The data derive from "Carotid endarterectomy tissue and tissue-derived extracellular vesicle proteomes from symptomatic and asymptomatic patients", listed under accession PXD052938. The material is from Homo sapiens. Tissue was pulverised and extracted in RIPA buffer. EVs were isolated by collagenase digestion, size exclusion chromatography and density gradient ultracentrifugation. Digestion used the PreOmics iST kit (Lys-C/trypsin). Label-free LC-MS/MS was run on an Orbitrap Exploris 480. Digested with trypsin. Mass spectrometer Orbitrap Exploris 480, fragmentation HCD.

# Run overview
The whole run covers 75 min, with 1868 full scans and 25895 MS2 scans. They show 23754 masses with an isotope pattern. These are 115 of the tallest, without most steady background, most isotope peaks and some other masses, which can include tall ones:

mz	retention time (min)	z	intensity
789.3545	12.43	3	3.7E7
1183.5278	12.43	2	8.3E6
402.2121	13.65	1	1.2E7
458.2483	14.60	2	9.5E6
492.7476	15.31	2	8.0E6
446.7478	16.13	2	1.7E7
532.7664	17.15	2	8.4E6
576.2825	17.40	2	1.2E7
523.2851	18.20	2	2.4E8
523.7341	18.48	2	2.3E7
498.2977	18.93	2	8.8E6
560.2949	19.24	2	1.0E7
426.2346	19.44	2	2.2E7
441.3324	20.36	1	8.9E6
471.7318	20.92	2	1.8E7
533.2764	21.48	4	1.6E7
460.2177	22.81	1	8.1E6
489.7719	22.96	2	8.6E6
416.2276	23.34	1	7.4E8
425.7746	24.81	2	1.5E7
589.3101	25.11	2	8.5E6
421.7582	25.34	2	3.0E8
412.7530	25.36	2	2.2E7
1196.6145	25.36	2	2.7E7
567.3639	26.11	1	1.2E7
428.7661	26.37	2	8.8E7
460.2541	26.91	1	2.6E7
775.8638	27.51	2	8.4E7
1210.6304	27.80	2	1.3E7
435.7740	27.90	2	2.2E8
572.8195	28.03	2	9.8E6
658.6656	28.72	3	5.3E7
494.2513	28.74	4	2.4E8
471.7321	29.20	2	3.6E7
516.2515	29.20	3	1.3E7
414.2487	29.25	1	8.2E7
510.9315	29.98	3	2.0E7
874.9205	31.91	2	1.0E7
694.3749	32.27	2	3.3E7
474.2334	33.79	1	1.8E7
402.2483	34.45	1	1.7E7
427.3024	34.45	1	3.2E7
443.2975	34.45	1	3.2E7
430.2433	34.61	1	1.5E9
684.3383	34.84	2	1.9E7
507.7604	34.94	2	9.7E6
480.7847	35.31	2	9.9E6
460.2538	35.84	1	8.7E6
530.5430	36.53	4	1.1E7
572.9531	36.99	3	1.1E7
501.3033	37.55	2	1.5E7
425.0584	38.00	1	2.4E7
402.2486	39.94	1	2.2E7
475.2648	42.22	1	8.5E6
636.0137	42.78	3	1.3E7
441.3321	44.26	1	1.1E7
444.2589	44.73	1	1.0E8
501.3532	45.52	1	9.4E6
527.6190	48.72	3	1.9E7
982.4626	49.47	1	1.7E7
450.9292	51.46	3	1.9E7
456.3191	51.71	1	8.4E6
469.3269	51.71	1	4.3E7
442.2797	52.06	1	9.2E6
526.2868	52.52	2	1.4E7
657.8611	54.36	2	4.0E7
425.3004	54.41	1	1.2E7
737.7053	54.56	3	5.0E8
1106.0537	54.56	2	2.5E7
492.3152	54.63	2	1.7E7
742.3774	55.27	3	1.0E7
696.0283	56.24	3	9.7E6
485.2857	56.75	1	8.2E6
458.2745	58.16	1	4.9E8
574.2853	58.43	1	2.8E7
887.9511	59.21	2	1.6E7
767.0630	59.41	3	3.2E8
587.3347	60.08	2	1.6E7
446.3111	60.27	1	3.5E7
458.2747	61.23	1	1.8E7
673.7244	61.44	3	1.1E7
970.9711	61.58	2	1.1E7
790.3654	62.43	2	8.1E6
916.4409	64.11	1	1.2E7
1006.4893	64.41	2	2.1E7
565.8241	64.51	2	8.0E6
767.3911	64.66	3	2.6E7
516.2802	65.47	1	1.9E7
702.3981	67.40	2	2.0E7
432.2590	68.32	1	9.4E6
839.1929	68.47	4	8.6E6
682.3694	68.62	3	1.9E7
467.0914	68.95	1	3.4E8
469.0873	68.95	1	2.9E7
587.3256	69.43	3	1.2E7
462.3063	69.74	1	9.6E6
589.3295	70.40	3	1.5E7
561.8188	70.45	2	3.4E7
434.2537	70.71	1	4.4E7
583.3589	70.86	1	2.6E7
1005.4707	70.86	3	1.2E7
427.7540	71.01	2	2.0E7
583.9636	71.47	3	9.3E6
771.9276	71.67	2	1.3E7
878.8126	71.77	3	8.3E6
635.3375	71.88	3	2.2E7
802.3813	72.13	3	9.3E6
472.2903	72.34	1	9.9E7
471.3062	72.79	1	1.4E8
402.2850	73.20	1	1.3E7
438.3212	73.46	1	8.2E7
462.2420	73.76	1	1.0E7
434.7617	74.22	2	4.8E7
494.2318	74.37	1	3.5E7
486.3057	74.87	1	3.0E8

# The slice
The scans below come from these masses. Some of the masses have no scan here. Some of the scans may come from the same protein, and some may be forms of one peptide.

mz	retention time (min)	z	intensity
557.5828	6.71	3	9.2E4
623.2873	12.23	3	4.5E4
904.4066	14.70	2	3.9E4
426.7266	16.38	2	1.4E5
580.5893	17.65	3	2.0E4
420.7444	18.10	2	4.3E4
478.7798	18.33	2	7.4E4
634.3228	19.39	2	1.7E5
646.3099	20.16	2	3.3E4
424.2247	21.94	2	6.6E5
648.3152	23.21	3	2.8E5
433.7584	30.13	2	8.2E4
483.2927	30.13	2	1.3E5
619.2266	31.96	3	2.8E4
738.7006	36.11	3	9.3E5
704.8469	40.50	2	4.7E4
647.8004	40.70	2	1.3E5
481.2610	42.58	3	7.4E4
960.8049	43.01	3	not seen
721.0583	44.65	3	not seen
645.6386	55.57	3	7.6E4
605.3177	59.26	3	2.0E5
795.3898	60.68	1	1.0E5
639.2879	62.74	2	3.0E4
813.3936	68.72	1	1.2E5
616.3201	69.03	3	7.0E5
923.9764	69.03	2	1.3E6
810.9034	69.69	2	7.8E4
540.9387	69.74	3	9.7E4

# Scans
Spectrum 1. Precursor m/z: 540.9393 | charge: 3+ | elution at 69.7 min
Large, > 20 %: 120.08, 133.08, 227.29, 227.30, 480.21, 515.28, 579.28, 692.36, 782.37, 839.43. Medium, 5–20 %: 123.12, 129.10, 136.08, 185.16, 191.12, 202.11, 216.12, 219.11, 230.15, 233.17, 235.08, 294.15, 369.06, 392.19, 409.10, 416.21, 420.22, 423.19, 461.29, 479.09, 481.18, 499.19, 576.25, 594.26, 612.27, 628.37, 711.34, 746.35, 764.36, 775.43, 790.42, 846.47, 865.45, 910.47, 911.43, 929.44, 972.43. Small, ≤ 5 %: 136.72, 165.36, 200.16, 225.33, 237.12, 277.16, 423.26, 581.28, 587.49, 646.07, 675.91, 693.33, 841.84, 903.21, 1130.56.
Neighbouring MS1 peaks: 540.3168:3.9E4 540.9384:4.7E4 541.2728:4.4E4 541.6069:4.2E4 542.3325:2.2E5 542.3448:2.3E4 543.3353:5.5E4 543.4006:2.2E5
Best match: M[+15.9949]STYLVAFIVGEM[+15.9949]K
Posterior probability: 99%
Next best: none found
From: Leucyl-cystinyl aminopeptidase (LNPEP, Q9UIQ6)
Fragment assignments: 120.08 -> F immonium | 129.10 -> y1-H2O | 136.08 -> Y immonium | 191.12 -> internal AF-CO | 219.11 -> internal AF | 230.15 -> y2-CH4SO | 235.08 -> b2 | 277.16 -> internal YL | 294.15 -> y2 | 416.21 -> y4-CH4SO | 420.22 -> y7 2+ | 423.19 -> y3 | 480.21 -> y4 | 481.18 -> b4-H2O | 499.19 -> b4 | 515.28 -> y5-CH4SO | 579.28 -> y5 | 594.26 -> b5-H2O | 612.27 -> b5 | 628.37 -> y6-CH4SO | 692.36 -> y6 | 693.33 -> b6-H2O | 711.34 -> b6 | 764.36 -> b7-H2O | 775.43 -> y7-CH4SO | 782.37 -> b7 | 839.43 -> y7 | 846.47 -> y8-CH4SO | 865.45 -> b8-CH4SO | 910.47 -> y8 | 911.43 -> b8-H2O | 929.44 -> b8

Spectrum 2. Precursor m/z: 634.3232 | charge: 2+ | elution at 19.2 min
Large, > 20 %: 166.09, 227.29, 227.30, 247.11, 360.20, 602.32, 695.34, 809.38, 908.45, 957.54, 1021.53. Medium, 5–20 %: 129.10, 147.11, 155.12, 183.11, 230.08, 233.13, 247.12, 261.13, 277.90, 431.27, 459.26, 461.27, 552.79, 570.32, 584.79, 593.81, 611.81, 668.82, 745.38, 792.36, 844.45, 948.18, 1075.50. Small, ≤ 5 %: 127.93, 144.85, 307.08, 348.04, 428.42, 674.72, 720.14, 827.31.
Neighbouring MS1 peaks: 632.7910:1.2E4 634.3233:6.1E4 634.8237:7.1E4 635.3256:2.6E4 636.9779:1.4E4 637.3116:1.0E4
Best match: VM[+15.9949]LVNSM[+15.9949]NTVK
Posterior probability: 99%
Next best: none found
From: Vinculin (VCL, P18206)
Fragment assignments: 129.10 -> y1-H2O | 147.11 -> y1 | 183.11 -> b2-CH4SO | 233.13 -> internal M[+15.9949]L-CO | 247.11 -> b2 | 261.13 -> internal M[+15.9949]L | 360.20 -> b3 | 431.27 -> a4 | 459.26 -> b4 | 461.27 -> y4 | 552.79 -> y10-CH4SO 2+ | 584.79 -> y10 2+ | 602.32 -> prec-CH4SO 2+ | 695.34 -> y6 | 745.38 -> y7-CH4SO | 792.36 -> y7-NH3 | 809.38 -> y7 | 844.45 -> y8-CH4SO | 908.45 -> y8 | 957.54 -> y9-CH4SO | 1021.53 -> y9

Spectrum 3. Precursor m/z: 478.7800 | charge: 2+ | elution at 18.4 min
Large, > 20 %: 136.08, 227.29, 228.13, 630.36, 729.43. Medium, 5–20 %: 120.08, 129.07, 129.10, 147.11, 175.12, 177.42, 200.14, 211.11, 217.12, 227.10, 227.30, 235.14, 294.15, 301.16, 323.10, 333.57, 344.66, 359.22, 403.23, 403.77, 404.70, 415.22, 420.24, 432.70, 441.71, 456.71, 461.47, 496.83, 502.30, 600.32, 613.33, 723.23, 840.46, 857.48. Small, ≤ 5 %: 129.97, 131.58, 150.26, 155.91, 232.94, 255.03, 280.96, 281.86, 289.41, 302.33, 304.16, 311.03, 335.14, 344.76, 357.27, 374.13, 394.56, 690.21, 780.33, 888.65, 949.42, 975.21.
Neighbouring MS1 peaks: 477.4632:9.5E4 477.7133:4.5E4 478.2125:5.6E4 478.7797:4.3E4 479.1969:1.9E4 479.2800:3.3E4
Best match: VQVQVVER
Posterior probability: 99%
Next best: none found
From: Flotillin-1 (FLOT1, O75955)
Fragment assignments: 175.12 -> y1 | 200.14 -> a2 | 211.11 -> b2-NH3 | 228.13 -> b2 | 304.16 -> y2 | 403.23 -> y3 | 420.24 -> y7-H2O 2+ | 502.30 -> y4 | 613.33 -> y5-NH3 | 630.36 -> y5 | 729.43 -> y6 | 840.46 -> y7-NH3 | 857.48 -> y7

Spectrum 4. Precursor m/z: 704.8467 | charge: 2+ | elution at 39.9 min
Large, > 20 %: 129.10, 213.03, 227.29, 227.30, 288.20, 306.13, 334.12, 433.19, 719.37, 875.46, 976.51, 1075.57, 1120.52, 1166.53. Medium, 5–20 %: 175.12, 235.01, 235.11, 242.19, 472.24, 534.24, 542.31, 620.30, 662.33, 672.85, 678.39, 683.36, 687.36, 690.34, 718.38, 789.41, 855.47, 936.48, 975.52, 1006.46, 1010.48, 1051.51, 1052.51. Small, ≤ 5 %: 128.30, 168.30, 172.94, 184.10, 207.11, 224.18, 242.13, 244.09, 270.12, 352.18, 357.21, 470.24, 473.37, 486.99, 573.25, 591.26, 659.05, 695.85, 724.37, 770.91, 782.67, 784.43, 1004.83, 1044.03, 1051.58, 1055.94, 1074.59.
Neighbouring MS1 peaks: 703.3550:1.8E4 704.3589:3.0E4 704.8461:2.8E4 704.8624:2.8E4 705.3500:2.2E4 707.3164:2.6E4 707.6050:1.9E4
Best match: M[+15.9949]WVTGVVTQ[+0.9840]GASR
Posterior probability: 80%
Next best: MW[+15.9949]VTGVVTQ[+0.9840]GASR - 15%
From: Lactadherin (MFGE8, Q08431)
Fragment assignments for the first candidate: 175.12 -> y1 | 270.12 -> b2-CH4SO | 306.13 -> a2 | 334.12 -> b2 | 357.21 -> internal VTGV | 433.19 -> b3 | 470.24 -> b4-CH4SO | 534.24 -> b4 | 573.25 -> b5-H2O | 591.26 -> b5 | 620.30 -> y6 | 672.85 -> prec-CH4SO 2+ | 695.85 -> prec-H2O 2+ | 719.37 -> y7 | 875.46 -> y9 | 976.51 -> y10 | 1075.57 -> y11

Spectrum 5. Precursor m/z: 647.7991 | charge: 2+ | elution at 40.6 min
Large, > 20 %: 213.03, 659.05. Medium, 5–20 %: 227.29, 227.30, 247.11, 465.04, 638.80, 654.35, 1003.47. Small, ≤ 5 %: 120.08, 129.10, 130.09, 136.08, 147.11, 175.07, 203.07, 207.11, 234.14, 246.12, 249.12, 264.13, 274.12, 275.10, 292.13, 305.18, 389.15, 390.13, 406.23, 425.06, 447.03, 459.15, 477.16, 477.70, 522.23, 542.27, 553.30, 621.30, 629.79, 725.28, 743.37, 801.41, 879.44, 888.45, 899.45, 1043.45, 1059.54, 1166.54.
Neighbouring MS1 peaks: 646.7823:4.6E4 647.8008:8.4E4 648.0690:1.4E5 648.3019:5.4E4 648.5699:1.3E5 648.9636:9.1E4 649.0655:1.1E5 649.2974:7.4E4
Best match: QYDSFTFTASK
Posterior probability: 99%
Next best: none found
From: Transmembrane emp24 domain-containing protein 7 (TMED7, Q9Y3B3) (or a close relative)
Fragment assignments: 120.08 -> F immonium | 129.10 -> y1-H2O | 130.09 -> y1-NH3 | 136.08 -> Y immonium | 147.11 -> y1 | 234.14 -> y2 | 264.13 -> a2 | 274.12 -> b2-H2O | 275.10 -> b2-NH3 | 292.13 -> b2 | 305.18 -> y3 | 389.15 -> b3-H2O | 390.13 -> b3-NH3 | 406.23 -> y4 | 477.16 -> b4-NH3 | 553.30 -> y5 | 638.80 -> prec-H2O 2+ | 654.35 -> y6 | 725.28 -> b6-NH3 | 801.41 -> y7 | 888.45 -> y8 | 1003.47 -> y9 | 1043.45 -> b9-H2O | 1166.54 -> y10

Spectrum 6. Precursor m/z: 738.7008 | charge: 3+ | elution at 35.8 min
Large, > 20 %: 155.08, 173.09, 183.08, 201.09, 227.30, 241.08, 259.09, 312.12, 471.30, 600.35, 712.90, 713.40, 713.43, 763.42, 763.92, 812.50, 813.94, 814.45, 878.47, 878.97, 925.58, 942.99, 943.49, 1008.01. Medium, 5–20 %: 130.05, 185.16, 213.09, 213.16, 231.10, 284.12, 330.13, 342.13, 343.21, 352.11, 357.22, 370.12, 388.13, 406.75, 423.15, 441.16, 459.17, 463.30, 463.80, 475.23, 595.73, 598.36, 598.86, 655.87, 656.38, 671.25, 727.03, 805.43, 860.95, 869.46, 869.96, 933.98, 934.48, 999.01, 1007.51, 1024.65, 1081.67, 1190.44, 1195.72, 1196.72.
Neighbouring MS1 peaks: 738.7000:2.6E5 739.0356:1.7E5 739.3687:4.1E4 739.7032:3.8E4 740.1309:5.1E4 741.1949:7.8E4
Best match: EAEEETTNDNGVLVLEPARK
Posterior probability: 99%
Next best: none found
From: Cell surface glycoprotein MUC18 (MCAM, P43121)
Fragment assignments: 173.09 -> a2 | 183.08 -> b2-H2O | 185.16 -> internal VL-CO | 201.09 -> b2 | 213.09 -> internal ET-H2O | 213.16 -> internal VL | 231.10 -> internal ET | 241.08 -> internal EE-H2O | 259.09 -> internal EE | 312.12 -> b3-H2O | 330.13 -> b3 | 357.22 -> y6 2+ | 370.12 -> internal EEE-H2O | 388.13 -> internal EEE | 406.75 -> y7 2+ | 441.16 -> b4-H2O | 459.17 -> b4 | 463.30 -> y8 2+ | 463.80 -> y8 2+ M+1 | 471.30 -> y4 | 598.36 -> y11 2+ | 598.86 -> y11 2+ M+1 | 600.35 -> y5 | 655.87 -> y12 2+ | 656.38 -> y12 2+ M+1 | 671.25 -> b6-H2O | 712.90 -> y13 2+ | 713.40 -> y13 2+ M+1 | 713.43 -> y6 | 763.42 -> y14 2+ | 763.92 -> y14 2+ M+1 | 805.43 -> y15-NH3 2+ | 812.50 -> y7 | 813.94 -> y15 2+ | 814.45 -> y15 2+ M+1 | 869.46 -> y16-H2O 2+ | 869.96 -> y16-NH3 2+ | 878.47 -> y16 2+ | 878.97 -> y16 2+ M+1 | 925.58 -> y8 | 933.98 -> y17-H2O 2+ | 934.48 -> y17-NH3 2+ | 942.99 -> y17 2+ | 943.49 -> y17 2+ M+1 | 1007.51 -> y18 2+ | 1008.01 -> y18 2+ M+1 | 1024.65 -> y9 | 1081.67 -> y10 | 1190.44 -> b11 | 1195.72 -> y11 | 1196.72 -> y11 M+1

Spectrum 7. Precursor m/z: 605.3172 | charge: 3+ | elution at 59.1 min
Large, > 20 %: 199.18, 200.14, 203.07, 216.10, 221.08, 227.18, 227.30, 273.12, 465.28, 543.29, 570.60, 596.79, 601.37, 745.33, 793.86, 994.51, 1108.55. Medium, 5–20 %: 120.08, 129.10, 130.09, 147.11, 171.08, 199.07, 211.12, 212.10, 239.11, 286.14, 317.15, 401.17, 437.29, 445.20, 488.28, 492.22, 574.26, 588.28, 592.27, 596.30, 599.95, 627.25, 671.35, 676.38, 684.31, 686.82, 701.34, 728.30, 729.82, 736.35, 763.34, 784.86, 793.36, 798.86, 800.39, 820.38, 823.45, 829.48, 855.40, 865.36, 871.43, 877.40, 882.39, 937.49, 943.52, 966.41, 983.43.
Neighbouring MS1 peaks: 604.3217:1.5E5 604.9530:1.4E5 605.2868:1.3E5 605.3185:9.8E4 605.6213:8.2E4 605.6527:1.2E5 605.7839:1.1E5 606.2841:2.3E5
Best match: GRDTLQEANDILNNLK
Posterior probability: 90%
Next best: none found
From: Laminin subunit gamma-1 (LAMC1, P11047)
Fragment assignments: 129.10 -> y1-H2O | 130.09 -> y1-NH3 | 147.11 -> y1 | 488.28 -> y4 | 543.29 -> b5 | 601.37 -> y5 | 671.35 -> b6 | 800.39 -> b7 | 829.48 -> y7 | 871.43 -> b8 | 943.52 -> y8

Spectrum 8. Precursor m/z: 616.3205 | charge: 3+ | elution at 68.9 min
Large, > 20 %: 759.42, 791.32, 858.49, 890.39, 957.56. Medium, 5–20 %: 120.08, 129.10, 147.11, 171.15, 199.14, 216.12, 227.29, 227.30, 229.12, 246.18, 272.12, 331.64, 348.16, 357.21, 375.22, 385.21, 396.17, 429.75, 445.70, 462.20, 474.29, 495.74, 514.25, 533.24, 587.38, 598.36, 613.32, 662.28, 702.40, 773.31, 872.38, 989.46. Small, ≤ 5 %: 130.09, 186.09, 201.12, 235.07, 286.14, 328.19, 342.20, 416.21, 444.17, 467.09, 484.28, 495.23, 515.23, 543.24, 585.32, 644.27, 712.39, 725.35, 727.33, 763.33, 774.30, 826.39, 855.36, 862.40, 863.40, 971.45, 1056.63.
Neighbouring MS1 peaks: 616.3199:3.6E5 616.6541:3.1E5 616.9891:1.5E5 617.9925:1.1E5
Best match: M[+15.9949]SINAEEVVVGDLVEVK
Posterior probability: 99%
Next best: none found
From: Sodium/potassium-transporting ATPase subunit alpha-1 (ATP1A1, P05023)
Fragment assignments: 129.10 -> y1-H2O | 130.09 -> y1-NH3 | 147.11 -> y1 | 171.15 -> internal VV-CO | 186.09 -> internal NA | 199.14 -> internal VV | 201.12 -> internal SI | 229.12 -> internal EV | 235.07 -> b2 | 246.18 -> y2 | 272.12 -> internal VGD | 286.14 -> internal GDL | 328.19 -> internal EVV | 342.20 -> internal LVE | 348.16 -> b3 | 357.21 -> y3-H2O | 375.22 -> y3 | 385.21 -> internal VGDL | 429.75 -> y8 2+ | 444.17 -> internal NAEE | 462.20 -> b4 | 474.29 -> y4 | 515.23 -> b5-H2O | 533.24 -> b5 | 587.38 -> y5 | 644.27 -> b6-H2O | 662.28 -> b6 | 702.40 -> y6 | 727.33 -> b7-CH4SO | 759.42 -> y7 | 763.33 -> a7 | 773.31 -> b7-H2O | 774.30 -> b7-NH3 | 791.32 -> b7 | 826.39 -> b8-CH4SO | 858.49 -> y8 | 862.40 -> a8 | 872.38 -> b8-H2O | 890.39 -> b8 | 957.56 -> y9 | 971.45 -> b9-H2O | 989.46 -> b9 | 1056.63 -> y10

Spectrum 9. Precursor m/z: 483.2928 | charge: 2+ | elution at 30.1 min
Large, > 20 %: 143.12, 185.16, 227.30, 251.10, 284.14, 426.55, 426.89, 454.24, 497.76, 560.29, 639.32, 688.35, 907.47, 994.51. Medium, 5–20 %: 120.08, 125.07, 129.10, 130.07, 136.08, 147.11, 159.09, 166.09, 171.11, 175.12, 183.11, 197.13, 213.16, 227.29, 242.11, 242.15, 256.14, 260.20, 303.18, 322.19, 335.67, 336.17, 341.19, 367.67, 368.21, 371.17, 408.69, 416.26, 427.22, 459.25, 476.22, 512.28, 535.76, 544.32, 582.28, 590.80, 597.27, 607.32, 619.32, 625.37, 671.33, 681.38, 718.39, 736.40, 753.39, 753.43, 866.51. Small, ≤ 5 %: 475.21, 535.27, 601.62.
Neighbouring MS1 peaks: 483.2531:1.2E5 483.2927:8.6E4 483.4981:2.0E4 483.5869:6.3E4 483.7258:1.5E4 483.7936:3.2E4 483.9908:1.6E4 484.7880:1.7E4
Best match: VLQLHDLK
Posterior probability: 90%
Next best: none found
From: Cell surface glycoprotein MUC18 (MCAM, P43121)
Fragment assignments: 129.10 -> y1-H2O | 147.11 -> y1 | 185.16 -> a2 | 213.16 -> b2 | 260.20 -> y2 | 368.21 -> y6-H2O 2+ | 512.28 -> y4 | 625.37 -> y5 | 736.40 -> y6-NH3 | 753.43 -> y6 | 866.51 -> y7

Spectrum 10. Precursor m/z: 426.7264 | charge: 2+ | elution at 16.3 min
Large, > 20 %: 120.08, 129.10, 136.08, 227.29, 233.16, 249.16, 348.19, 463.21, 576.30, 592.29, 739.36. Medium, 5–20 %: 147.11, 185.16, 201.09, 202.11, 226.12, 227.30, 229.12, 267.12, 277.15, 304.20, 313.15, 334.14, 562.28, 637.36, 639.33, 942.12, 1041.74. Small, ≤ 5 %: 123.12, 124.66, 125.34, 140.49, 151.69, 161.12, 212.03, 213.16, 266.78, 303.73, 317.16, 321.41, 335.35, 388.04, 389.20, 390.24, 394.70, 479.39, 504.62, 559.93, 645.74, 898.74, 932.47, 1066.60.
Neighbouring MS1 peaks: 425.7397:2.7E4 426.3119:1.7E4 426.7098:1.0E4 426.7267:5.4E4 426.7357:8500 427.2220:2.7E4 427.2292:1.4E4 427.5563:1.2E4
Best match: LYLDSNK
Posterior probability: 99%
Next best: none found
From: Prolargin (PRELP, P51888)
Fragment assignments: 129.10 -> y1-H2O | 136.08 -> Y immonium | 147.11 -> y1 | 229.12 -> internal LD | 249.16 -> a2 | 277.15 -> b2 | 348.19 -> y3 | 390.24 -> b3 | 463.21 -> y4 | 576.30 -> y5 | 592.29 -> b5 | 739.36 -> y6

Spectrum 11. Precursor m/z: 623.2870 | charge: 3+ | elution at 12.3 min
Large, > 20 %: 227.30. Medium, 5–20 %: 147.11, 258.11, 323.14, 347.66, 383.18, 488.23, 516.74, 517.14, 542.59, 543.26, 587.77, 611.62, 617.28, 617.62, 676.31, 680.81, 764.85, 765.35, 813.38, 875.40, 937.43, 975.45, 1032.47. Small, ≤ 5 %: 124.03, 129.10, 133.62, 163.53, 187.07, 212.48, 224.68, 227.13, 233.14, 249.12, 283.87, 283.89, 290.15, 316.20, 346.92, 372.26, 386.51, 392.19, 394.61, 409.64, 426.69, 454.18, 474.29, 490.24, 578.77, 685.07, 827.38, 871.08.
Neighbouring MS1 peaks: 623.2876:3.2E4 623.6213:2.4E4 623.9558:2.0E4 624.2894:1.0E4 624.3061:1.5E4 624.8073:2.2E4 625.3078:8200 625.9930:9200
Best match: QGGPPAADAAGPDDM[+15.9949]EPKK
Posterior probability: 99%
Next best: none found
From: Sarcospan (SSPN, Q14714)
Fragment assignments: 129.10 -> y1-H2O | 147.11 -> y1 | 258.11 -> internal AAD | 323.14 -> b4-NH3 | 372.26 -> y3 | 488.23 -> y8 2+ | 490.24 -> b6-H2O | 516.74 -> y9 2+ | 542.59 -> y16 3+ | 578.77 -> y11-H2O 2+ | 587.77 -> y11 2+ | 617.28 -> prec-H2O 3+ | 617.62 -> prec-NH3 3+ | 676.31 -> b8-H2O | 680.81 -> y13 2+ | 764.85 -> y15 2+ | 765.35 -> b9 | 813.38 -> y16 2+ | 875.40 -> b11-H2O | 975.45 -> y8 | 1032.47 -> y9

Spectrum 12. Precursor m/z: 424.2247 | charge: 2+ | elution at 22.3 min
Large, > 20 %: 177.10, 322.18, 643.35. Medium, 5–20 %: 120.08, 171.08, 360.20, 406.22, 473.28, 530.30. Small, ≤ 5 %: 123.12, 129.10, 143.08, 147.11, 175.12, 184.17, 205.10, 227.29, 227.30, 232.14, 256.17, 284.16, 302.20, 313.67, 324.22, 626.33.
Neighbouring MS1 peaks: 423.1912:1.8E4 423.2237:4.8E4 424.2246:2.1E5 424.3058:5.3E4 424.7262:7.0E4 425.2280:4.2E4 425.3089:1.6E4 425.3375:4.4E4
Best match: GFP[+15.9949]GLQGR
Posterior probability: 55%
Next best: GFP[+15.9949]GIQGR - 30%
From: Collagen alpha-2(IV) chain (COL4A2, P08572) (or a close relative)
Fragment assignments for the first candidate: 120.08 -> F immonium | 143.08 -> internal P[+15.9949]G-CO | 171.08 -> internal P[+15.9949]G | 175.12 -> y1 | 177.10 -> a2 | 205.10 -> b2 | 232.14 -> y2 | 284.16 -> internal P[+15.9949]GL | 313.67 -> y6-NH3 2+ | 322.18 -> y6 2+ | 360.20 -> y3 | 473.28 -> y4 | 530.30 -> y5 | 626.33 -> y6-NH3 | 643.35 -> y6

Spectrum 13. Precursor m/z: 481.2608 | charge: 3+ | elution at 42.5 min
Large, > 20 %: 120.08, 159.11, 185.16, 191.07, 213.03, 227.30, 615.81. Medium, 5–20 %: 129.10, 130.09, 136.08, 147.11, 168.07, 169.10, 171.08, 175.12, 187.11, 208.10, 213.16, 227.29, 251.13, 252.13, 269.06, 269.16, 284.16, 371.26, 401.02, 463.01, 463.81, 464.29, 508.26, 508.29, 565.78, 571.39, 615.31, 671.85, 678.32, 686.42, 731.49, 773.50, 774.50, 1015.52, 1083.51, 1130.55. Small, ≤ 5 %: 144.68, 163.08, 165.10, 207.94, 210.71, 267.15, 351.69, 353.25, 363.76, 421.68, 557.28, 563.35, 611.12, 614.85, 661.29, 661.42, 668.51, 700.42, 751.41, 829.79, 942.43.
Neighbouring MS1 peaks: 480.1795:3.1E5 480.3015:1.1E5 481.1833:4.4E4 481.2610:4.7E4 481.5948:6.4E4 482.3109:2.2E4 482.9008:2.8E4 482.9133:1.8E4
Best match: VLVDGEEHVGFLK
Posterior probability: 99%
Next best: none found
From: Endoplasmic reticulum membrane protein complex subunit 7 (EMC7, Q9NPA0)
Fragment assignments: 120.08 -> F immonium | 129.10 -> y1-H2O | 130.09 -> y1-NH3 | 147.11 -> y1 | 185.16 -> a2 | 213.16 -> b2 | 464.29 -> y4 | 508.26 -> y9 2+ | 563.35 -> y5 | 565.78 -> y10 2+ | 615.31 -> y11 2+ | 671.85 -> y12 2+ | 700.42 -> y6 | 1015.52 -> y9 | 1130.55 -> y10

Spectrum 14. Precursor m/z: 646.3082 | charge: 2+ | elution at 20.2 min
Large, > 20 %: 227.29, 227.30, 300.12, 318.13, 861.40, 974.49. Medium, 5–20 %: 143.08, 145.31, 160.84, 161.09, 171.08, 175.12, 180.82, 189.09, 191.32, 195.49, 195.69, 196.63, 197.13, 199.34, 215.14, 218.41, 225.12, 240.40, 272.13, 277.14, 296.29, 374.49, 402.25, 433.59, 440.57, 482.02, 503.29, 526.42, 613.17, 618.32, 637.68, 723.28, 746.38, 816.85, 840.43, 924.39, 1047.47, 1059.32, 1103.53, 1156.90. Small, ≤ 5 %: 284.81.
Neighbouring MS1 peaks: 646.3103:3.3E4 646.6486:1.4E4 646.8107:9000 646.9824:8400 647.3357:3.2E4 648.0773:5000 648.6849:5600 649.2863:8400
Best match: STEIDQDTINR
Posterior probability: 99%
Next best: none found
From: Collagen alpha-2(VI) chain (COL6A2, P12110)
Fragment assignments: 161.09 -> a2 | 171.08 -> b2-H2O | 175.12 -> y1 | 189.09 -> b2 | 300.12 -> b3-H2O | 318.13 -> b3 | 402.25 -> y3 | 503.29 -> y4 | 618.32 -> y5 | 746.38 -> y6 | 861.40 -> y7 | 974.49 -> y8 | 1103.53 -> y9

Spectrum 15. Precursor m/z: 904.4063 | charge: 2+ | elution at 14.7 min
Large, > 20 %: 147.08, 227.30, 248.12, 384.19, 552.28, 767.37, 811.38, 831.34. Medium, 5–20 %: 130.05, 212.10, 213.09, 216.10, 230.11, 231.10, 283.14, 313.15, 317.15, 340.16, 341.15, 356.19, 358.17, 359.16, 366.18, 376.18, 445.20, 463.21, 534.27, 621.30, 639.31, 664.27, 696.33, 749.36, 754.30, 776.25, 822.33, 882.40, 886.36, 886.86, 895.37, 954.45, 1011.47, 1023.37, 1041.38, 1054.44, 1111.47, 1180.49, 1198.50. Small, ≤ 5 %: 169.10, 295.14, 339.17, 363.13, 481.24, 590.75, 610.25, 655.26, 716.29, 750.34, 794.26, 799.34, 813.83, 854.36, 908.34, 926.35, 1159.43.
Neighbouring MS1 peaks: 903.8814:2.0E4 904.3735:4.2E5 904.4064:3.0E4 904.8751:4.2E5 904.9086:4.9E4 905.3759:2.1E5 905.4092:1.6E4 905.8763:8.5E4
Best match: GEP[+15.9949]GSAGPQGPPGPSGEEGK
Posterior probability: 25%
Next best: GEPGSAGP[+15.9949]QGPPGPSGEEGK - 15%; anything else - 60%
From: Collagen alpha-2(I) chain (COL1A2, P08123), if the peptide is right
Fragment assignments for the first candidate: 811.38 -> y18 2+ | 854.36 -> b10 | 954.45 -> y10 | 1011.47 -> y11

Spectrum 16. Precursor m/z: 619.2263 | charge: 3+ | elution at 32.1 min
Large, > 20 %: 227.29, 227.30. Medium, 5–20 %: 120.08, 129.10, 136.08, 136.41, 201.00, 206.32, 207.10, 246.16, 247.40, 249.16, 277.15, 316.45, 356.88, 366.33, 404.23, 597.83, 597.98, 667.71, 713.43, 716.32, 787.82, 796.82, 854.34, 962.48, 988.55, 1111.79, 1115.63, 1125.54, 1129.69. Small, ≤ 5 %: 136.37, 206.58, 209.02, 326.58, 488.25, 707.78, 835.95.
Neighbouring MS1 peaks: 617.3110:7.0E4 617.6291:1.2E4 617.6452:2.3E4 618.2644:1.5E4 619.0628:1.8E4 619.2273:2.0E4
Best match: no confident match

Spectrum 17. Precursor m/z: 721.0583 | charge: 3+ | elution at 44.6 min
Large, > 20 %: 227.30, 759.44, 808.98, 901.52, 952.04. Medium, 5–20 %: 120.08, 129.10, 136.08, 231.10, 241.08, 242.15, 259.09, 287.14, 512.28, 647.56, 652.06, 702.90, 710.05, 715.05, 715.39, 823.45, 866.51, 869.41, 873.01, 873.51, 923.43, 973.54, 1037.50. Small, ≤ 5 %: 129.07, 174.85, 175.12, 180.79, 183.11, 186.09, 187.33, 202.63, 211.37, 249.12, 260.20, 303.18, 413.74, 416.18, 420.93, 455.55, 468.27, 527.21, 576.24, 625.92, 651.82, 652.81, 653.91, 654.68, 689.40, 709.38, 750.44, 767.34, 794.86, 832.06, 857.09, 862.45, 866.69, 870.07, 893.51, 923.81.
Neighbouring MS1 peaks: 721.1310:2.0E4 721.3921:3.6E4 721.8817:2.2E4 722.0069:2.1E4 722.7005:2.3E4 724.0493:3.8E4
Relative to scan 9, this peptide measures about 1195.58 Da heavier. The peaks in common include scan 9's y2, y4 and y7.
Best match: EETGQVLERGPVLQLHDLK
Posterior probability: 99%
Next best: none found
From: Cell surface glycoprotein MUC18 (MCAM, P43121)
Fragment assignments: 129.10 -> y1-H2O | 231.10 -> a2 | 241.08 -> b2-H2O | 259.09 -> b2 | 260.20 -> y2 | 287.14 -> internal TGQ | 416.18 -> internal ETGQ | 512.28 -> y4 | 527.21 -> b5-H2O | 702.90 -> y12 2+ | 715.05 -> prec-H2O 3+ | 715.39 -> prec-NH3 3+ | 750.44 -> y13-H2O 2+ | 759.44 -> y13 2+ | 808.98 -> y14 2+ | 866.51 -> y7 | 873.01 -> y15 2+ | 873.51 -> y15 2+ M+1 | 901.52 -> y16 2+ | 952.04 -> y17 2+

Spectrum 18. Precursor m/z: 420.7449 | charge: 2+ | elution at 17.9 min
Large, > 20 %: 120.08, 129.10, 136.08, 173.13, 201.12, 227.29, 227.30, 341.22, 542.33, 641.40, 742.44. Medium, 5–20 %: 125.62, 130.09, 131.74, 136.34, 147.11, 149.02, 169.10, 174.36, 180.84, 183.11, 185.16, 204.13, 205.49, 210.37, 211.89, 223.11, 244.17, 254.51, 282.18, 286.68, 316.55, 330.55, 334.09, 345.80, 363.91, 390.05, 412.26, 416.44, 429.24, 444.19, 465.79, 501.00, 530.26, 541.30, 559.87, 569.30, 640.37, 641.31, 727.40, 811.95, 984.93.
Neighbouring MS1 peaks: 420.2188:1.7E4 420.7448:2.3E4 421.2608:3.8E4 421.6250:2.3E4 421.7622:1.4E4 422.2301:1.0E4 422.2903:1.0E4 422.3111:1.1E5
Best match: LSVEAPPK
Posterior probability: 99%
Next best: none found
From: IST1 homolog (IST1, P53990)
Fragment assignments: 129.10 -> y1-H2O | 130.09 -> y1-NH3 | 147.11 -> y1 | 173.13 -> a2 | 183.11 -> b2-H2O | 201.12 -> b2 | 244.17 -> y2 | 282.18 -> b3-H2O | 341.22 -> y3 | 412.26 -> y4 | 541.30 -> y5 | 640.37 -> y6 | 727.40 -> y7

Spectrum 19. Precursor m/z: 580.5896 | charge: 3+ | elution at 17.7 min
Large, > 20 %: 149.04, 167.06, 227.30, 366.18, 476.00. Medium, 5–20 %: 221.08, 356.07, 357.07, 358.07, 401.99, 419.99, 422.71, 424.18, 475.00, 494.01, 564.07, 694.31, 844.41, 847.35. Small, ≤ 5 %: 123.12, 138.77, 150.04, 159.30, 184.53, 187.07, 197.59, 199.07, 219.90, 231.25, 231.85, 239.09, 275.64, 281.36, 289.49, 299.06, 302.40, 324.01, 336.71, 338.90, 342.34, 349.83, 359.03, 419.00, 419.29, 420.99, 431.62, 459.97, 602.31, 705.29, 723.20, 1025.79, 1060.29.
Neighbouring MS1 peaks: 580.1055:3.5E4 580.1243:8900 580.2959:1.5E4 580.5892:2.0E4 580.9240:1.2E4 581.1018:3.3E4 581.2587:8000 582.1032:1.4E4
Best match: QGGPPAADAAGPDDM[+15.9949]EPK
Posterior probability: 60%
Next best: anything else - 40%
From: Sarcospan (SSPN, Q14714), if the peptide is right
Fragment assignments: 424.18 -> y7 2+ | 694.31 -> b8 | 847.35 -> y7

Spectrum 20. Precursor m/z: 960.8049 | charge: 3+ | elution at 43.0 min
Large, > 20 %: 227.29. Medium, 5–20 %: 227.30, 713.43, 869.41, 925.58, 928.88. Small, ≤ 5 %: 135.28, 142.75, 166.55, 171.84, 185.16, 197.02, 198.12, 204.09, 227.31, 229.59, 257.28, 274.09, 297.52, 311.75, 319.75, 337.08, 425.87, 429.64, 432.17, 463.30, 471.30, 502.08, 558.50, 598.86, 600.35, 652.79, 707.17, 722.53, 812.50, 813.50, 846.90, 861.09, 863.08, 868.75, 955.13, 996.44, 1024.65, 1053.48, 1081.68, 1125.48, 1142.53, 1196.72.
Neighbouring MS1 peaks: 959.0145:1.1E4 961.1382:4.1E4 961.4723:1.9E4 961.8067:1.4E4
Compared with scan 6, the neutral mass is about 666.31 Da heavier. Shared peaks include that scan's y4, y5, y6, y7, y8, y8 2+, y9 and y10. Shifted by that mass: scan 6's b3 to 996.44 (b9 here), b4 to 1125.48 (b10 here).
Best match: [-17.0265]-QNPSTREAEEETTNDNGVLVLEPARK
Posterior probability: 90%
Next best: none found
From: Cell surface glycoprotein MUC18 (MCAM, P43121)
Fragment assignments: 432.17 -> internal TTND | 463.30 -> y8 2+ | 471.30 -> y4 | 600.35 -> y5 | 713.43 -> y6 | 812.50 -> y7 | 925.58 -> y8 | 928.88 -> b17 2+ | 955.13 -> prec-NH3 3+ | 996.44 -> b9 | 1024.65 -> y9 | 1081.68 -> y10 | 1125.48 -> b10

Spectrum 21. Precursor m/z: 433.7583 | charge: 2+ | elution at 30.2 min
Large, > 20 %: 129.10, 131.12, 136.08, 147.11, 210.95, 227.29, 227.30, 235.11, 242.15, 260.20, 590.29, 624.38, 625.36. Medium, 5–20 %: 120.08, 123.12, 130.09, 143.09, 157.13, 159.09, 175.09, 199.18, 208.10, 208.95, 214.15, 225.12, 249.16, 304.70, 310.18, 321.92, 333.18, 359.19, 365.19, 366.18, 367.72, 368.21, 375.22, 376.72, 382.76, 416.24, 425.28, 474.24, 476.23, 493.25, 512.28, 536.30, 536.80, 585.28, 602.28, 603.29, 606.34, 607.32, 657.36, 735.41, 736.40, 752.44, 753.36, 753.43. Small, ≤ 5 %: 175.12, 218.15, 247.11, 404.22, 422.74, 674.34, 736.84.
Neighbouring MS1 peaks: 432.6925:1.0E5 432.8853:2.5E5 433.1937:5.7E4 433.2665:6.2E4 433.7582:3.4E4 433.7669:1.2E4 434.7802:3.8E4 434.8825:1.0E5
Against scan 9, this peptide measures about 99.07 Da lighter. The two peak together, so the shorter may have broken off the longer in the ion source. The peaks in common include that scan's y1, y2, y4, y5 and y6.
Best match: LQLHDLK
Posterior probability: 99%
Next best: none found
From: Cell surface glycoprotein MUC18 (MCAM, P43121)
Fragment assignments: 129.10 -> y1-H2O | 130.09 -> y1-NH3 | 147.11 -> y1 | 214.15 -> a2 | 225.12 -> b2-NH3 | 242.15 -> b2 | 260.20 -> y2 | 366.18 -> internal LHD | 368.21 -> y6-H2O 2+ | 375.22 -> y3 | 512.28 -> y4 | 590.29 -> b5-NH3 | 607.32 -> b5 | 625.36 -> y5 | 735.41 -> y6-H2O | 736.40 -> y6-NH3 | 753.43 -> y6

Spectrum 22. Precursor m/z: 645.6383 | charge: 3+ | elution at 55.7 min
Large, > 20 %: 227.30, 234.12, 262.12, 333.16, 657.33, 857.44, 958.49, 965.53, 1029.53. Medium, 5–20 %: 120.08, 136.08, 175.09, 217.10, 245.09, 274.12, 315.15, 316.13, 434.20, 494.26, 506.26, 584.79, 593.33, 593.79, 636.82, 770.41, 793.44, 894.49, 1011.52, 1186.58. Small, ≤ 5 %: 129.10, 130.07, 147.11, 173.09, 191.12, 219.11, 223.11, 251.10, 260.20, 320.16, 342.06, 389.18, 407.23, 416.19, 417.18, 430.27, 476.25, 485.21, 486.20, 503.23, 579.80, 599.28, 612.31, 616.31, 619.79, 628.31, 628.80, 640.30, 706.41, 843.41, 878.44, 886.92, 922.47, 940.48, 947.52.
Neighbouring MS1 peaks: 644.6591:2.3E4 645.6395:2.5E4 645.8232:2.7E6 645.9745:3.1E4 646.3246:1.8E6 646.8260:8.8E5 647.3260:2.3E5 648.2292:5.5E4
Best match: not identified

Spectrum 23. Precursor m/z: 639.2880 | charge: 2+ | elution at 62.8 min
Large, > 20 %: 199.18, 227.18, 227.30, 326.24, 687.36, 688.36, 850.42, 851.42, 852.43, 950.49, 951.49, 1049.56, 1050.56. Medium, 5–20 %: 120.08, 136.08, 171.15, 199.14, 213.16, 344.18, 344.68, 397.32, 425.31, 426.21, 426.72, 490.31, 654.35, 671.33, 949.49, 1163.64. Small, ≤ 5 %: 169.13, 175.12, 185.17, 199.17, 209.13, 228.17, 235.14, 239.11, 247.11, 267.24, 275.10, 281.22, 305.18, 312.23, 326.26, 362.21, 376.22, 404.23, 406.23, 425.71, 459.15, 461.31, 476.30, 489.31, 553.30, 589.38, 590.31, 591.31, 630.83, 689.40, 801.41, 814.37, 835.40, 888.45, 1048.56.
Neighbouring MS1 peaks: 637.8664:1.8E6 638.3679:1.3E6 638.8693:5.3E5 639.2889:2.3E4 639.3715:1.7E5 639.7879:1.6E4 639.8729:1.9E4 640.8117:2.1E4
Compared with scan 5, this peptide measures about 17.02 Da lighter. Shared peaks include scan 5's y3, y4, y5, y6, y7 and y8. Moved by the same mass: that scan's b2 to 275.10.
Best match: [-17.0265]-QYDSFTFTASK
Posterior probability: 90%
Next best: none found
From: Transmembrane emp24 domain-containing protein 7 (TMED7, Q9Y3B3) (or a close relative)
Fragment assignments: 120.08 -> F immonium | 136.08 -> Y immonium | 247.11 -> a2 | 275.10 -> b2 | 305.18 -> y3 | 406.23 -> y4 | 459.15 -> b4-H2O | 553.30 -> y5 | 654.35 -> y6 | 801.41 -> y7 | 888.45 -> y8
Probably co-isolated: LLVVYPWTQR/2 at m/z 637.87, with 175.12 -> y1 | 227.18 -> b2 | 326.24 -> b3 | 404.23 -> y3 | 425.31 -> b4 | 590.31 -> y4 | 687.36 -> y5 | 850.42 -> y6 | 949.49 -> y7 | 1048.56 -> y8

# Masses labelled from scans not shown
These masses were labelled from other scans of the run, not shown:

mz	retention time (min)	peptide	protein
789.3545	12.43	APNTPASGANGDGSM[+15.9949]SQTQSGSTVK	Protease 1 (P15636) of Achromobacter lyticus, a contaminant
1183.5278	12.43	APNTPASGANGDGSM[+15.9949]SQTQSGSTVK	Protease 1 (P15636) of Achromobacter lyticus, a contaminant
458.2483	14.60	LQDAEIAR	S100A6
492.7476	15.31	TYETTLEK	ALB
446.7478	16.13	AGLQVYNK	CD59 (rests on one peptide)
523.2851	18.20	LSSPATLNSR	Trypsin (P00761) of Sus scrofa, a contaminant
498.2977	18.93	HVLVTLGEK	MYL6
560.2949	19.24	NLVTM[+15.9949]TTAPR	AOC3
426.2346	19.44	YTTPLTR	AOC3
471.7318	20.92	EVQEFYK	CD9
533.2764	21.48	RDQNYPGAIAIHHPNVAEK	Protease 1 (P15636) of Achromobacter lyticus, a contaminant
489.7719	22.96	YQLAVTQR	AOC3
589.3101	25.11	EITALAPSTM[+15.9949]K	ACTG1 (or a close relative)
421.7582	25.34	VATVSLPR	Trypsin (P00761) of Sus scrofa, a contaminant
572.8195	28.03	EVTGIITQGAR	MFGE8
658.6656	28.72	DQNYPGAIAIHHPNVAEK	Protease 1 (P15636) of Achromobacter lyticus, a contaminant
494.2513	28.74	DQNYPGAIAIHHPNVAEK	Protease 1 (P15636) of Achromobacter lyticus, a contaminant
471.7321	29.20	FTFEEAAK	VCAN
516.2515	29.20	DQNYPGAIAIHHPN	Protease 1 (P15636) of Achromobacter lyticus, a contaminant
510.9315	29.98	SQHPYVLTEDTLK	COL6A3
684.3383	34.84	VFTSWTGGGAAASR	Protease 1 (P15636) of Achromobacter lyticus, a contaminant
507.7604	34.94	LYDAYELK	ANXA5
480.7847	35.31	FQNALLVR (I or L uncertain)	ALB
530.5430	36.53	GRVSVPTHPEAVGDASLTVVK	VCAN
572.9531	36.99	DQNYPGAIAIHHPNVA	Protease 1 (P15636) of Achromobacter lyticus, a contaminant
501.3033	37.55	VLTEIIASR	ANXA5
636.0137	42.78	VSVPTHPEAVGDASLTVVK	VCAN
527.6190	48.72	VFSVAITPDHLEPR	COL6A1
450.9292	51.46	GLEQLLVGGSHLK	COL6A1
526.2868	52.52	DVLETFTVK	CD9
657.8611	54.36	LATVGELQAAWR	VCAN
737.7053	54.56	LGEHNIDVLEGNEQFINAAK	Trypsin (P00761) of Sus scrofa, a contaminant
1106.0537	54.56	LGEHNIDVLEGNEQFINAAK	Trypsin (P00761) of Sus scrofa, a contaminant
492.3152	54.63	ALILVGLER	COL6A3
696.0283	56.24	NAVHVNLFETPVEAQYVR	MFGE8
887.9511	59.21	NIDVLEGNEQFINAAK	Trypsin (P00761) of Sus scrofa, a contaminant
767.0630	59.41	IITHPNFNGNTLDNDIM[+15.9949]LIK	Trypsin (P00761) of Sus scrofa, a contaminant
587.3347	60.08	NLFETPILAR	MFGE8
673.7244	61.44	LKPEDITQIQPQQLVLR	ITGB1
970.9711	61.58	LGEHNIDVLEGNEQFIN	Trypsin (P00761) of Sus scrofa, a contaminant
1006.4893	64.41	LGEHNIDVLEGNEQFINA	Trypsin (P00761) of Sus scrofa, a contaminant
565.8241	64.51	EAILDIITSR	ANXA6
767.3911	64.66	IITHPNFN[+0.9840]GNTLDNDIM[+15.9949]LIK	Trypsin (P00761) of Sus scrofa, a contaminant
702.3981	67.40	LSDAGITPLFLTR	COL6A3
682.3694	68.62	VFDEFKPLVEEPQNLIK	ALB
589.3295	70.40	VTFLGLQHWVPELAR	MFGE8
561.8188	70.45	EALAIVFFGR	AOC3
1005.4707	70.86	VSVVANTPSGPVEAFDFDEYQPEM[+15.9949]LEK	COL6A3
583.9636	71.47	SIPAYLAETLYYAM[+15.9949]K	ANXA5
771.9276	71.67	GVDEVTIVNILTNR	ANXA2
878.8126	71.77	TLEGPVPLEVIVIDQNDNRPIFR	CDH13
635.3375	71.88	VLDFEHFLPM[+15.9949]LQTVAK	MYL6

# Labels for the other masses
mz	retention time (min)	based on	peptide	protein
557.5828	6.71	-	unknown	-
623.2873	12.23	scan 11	QGGPPAADAAGPDDM[+15.9949]EPKK	SSPN
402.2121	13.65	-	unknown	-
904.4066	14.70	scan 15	GEP[+15.9949]GSAGPQGPPGPSGEEGK (only a guess)	COL1A2, if the peptide is right
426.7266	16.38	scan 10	LYLDSNK	PRELP
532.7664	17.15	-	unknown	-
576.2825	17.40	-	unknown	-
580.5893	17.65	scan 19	QGGPPAADAAGPDDM[+15.9949]EPK (uncertain)	SSPN, if the peptide is right
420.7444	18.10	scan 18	LSVEAPPK	IST1
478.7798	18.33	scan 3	VQVQVVER	FLOT1
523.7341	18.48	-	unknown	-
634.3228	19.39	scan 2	VM[+15.9949]LVNSM[+15.9949]NTVK	VCL
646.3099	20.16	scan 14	STEIDQDTINR	COL6A2
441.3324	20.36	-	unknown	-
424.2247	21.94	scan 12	GFP[+15.9949]GLQGR (I or L uncertain)	COL4A2 (or a close relative)
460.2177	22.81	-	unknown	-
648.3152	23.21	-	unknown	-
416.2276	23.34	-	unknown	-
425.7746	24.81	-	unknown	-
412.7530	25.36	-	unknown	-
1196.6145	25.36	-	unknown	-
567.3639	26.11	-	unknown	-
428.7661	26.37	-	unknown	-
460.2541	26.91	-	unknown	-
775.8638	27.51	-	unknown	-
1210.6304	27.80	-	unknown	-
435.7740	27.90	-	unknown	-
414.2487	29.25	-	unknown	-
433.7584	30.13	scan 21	LQLHDLK	MCAM
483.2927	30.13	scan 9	VLQLHDLK	MCAM
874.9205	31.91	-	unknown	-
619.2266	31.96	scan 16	unknown	-
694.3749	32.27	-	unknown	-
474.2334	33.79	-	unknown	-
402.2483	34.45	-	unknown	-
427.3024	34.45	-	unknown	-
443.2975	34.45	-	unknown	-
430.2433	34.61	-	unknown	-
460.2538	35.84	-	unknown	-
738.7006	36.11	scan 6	EAEEETTNDNGVLVLEPARK	MCAM
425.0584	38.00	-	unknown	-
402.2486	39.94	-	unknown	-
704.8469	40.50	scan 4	M[+15.9949]WVTGVVTQ[+0.9840]GASR (site uncertain)	MFGE8
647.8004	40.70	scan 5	QYDSFTFTASK	TMED7 (or a close relative)
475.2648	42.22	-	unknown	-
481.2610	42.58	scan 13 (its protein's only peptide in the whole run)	VLVDGEEHVGFLK	EMC7 (rests on one peptide)
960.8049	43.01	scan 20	[-17.0265]-QNPSTREAEEETTNDNGVLVLEPARK	MCAM
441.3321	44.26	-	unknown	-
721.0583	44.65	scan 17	EETGQVLERGPVLQLHDLK	MCAM
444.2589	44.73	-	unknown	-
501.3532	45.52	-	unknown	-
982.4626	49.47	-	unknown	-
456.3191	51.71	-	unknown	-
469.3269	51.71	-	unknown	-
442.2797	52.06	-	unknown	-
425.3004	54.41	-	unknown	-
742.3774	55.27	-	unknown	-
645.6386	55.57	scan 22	unknown	-
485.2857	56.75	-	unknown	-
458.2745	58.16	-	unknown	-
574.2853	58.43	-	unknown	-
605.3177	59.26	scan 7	GRDTLQEANDILNNLK	LAMC1
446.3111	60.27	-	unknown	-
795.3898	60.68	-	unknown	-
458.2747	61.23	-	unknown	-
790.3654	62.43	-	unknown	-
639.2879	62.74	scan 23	[-17.0265]-QYDSFTFTASK	TMED7 (or a close relative)
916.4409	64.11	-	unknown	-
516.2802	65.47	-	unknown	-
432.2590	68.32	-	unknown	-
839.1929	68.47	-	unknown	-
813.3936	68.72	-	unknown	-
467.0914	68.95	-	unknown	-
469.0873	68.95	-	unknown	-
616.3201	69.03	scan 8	M[+15.9949]SINAEEVVVGDLVEVK	ATP1A1
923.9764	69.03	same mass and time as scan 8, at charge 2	M[+15.9949]SINAEEVVVGDLVEVK	ATP1A1
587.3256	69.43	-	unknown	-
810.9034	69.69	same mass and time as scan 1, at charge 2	M[+15.9949]STYLVAFIVGEM[+15.9949]K	LNPEP
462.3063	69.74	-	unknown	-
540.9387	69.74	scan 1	M[+15.9949]STYLVAFIVGEM[+15.9949]K	LNPEP
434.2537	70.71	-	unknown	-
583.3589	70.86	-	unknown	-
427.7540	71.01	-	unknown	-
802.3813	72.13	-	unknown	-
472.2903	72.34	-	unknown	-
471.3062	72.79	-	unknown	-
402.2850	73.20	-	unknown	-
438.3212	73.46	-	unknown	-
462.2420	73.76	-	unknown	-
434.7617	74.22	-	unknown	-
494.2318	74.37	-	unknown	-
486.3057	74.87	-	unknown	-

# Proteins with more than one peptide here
- Scans 6, 9, 17, 20 and 21: 5 peptides of Cell surface glycoprotein MUC18 (MCAM, P43121). These scans cover residues 287-312 and 380-398 of its 646 residues.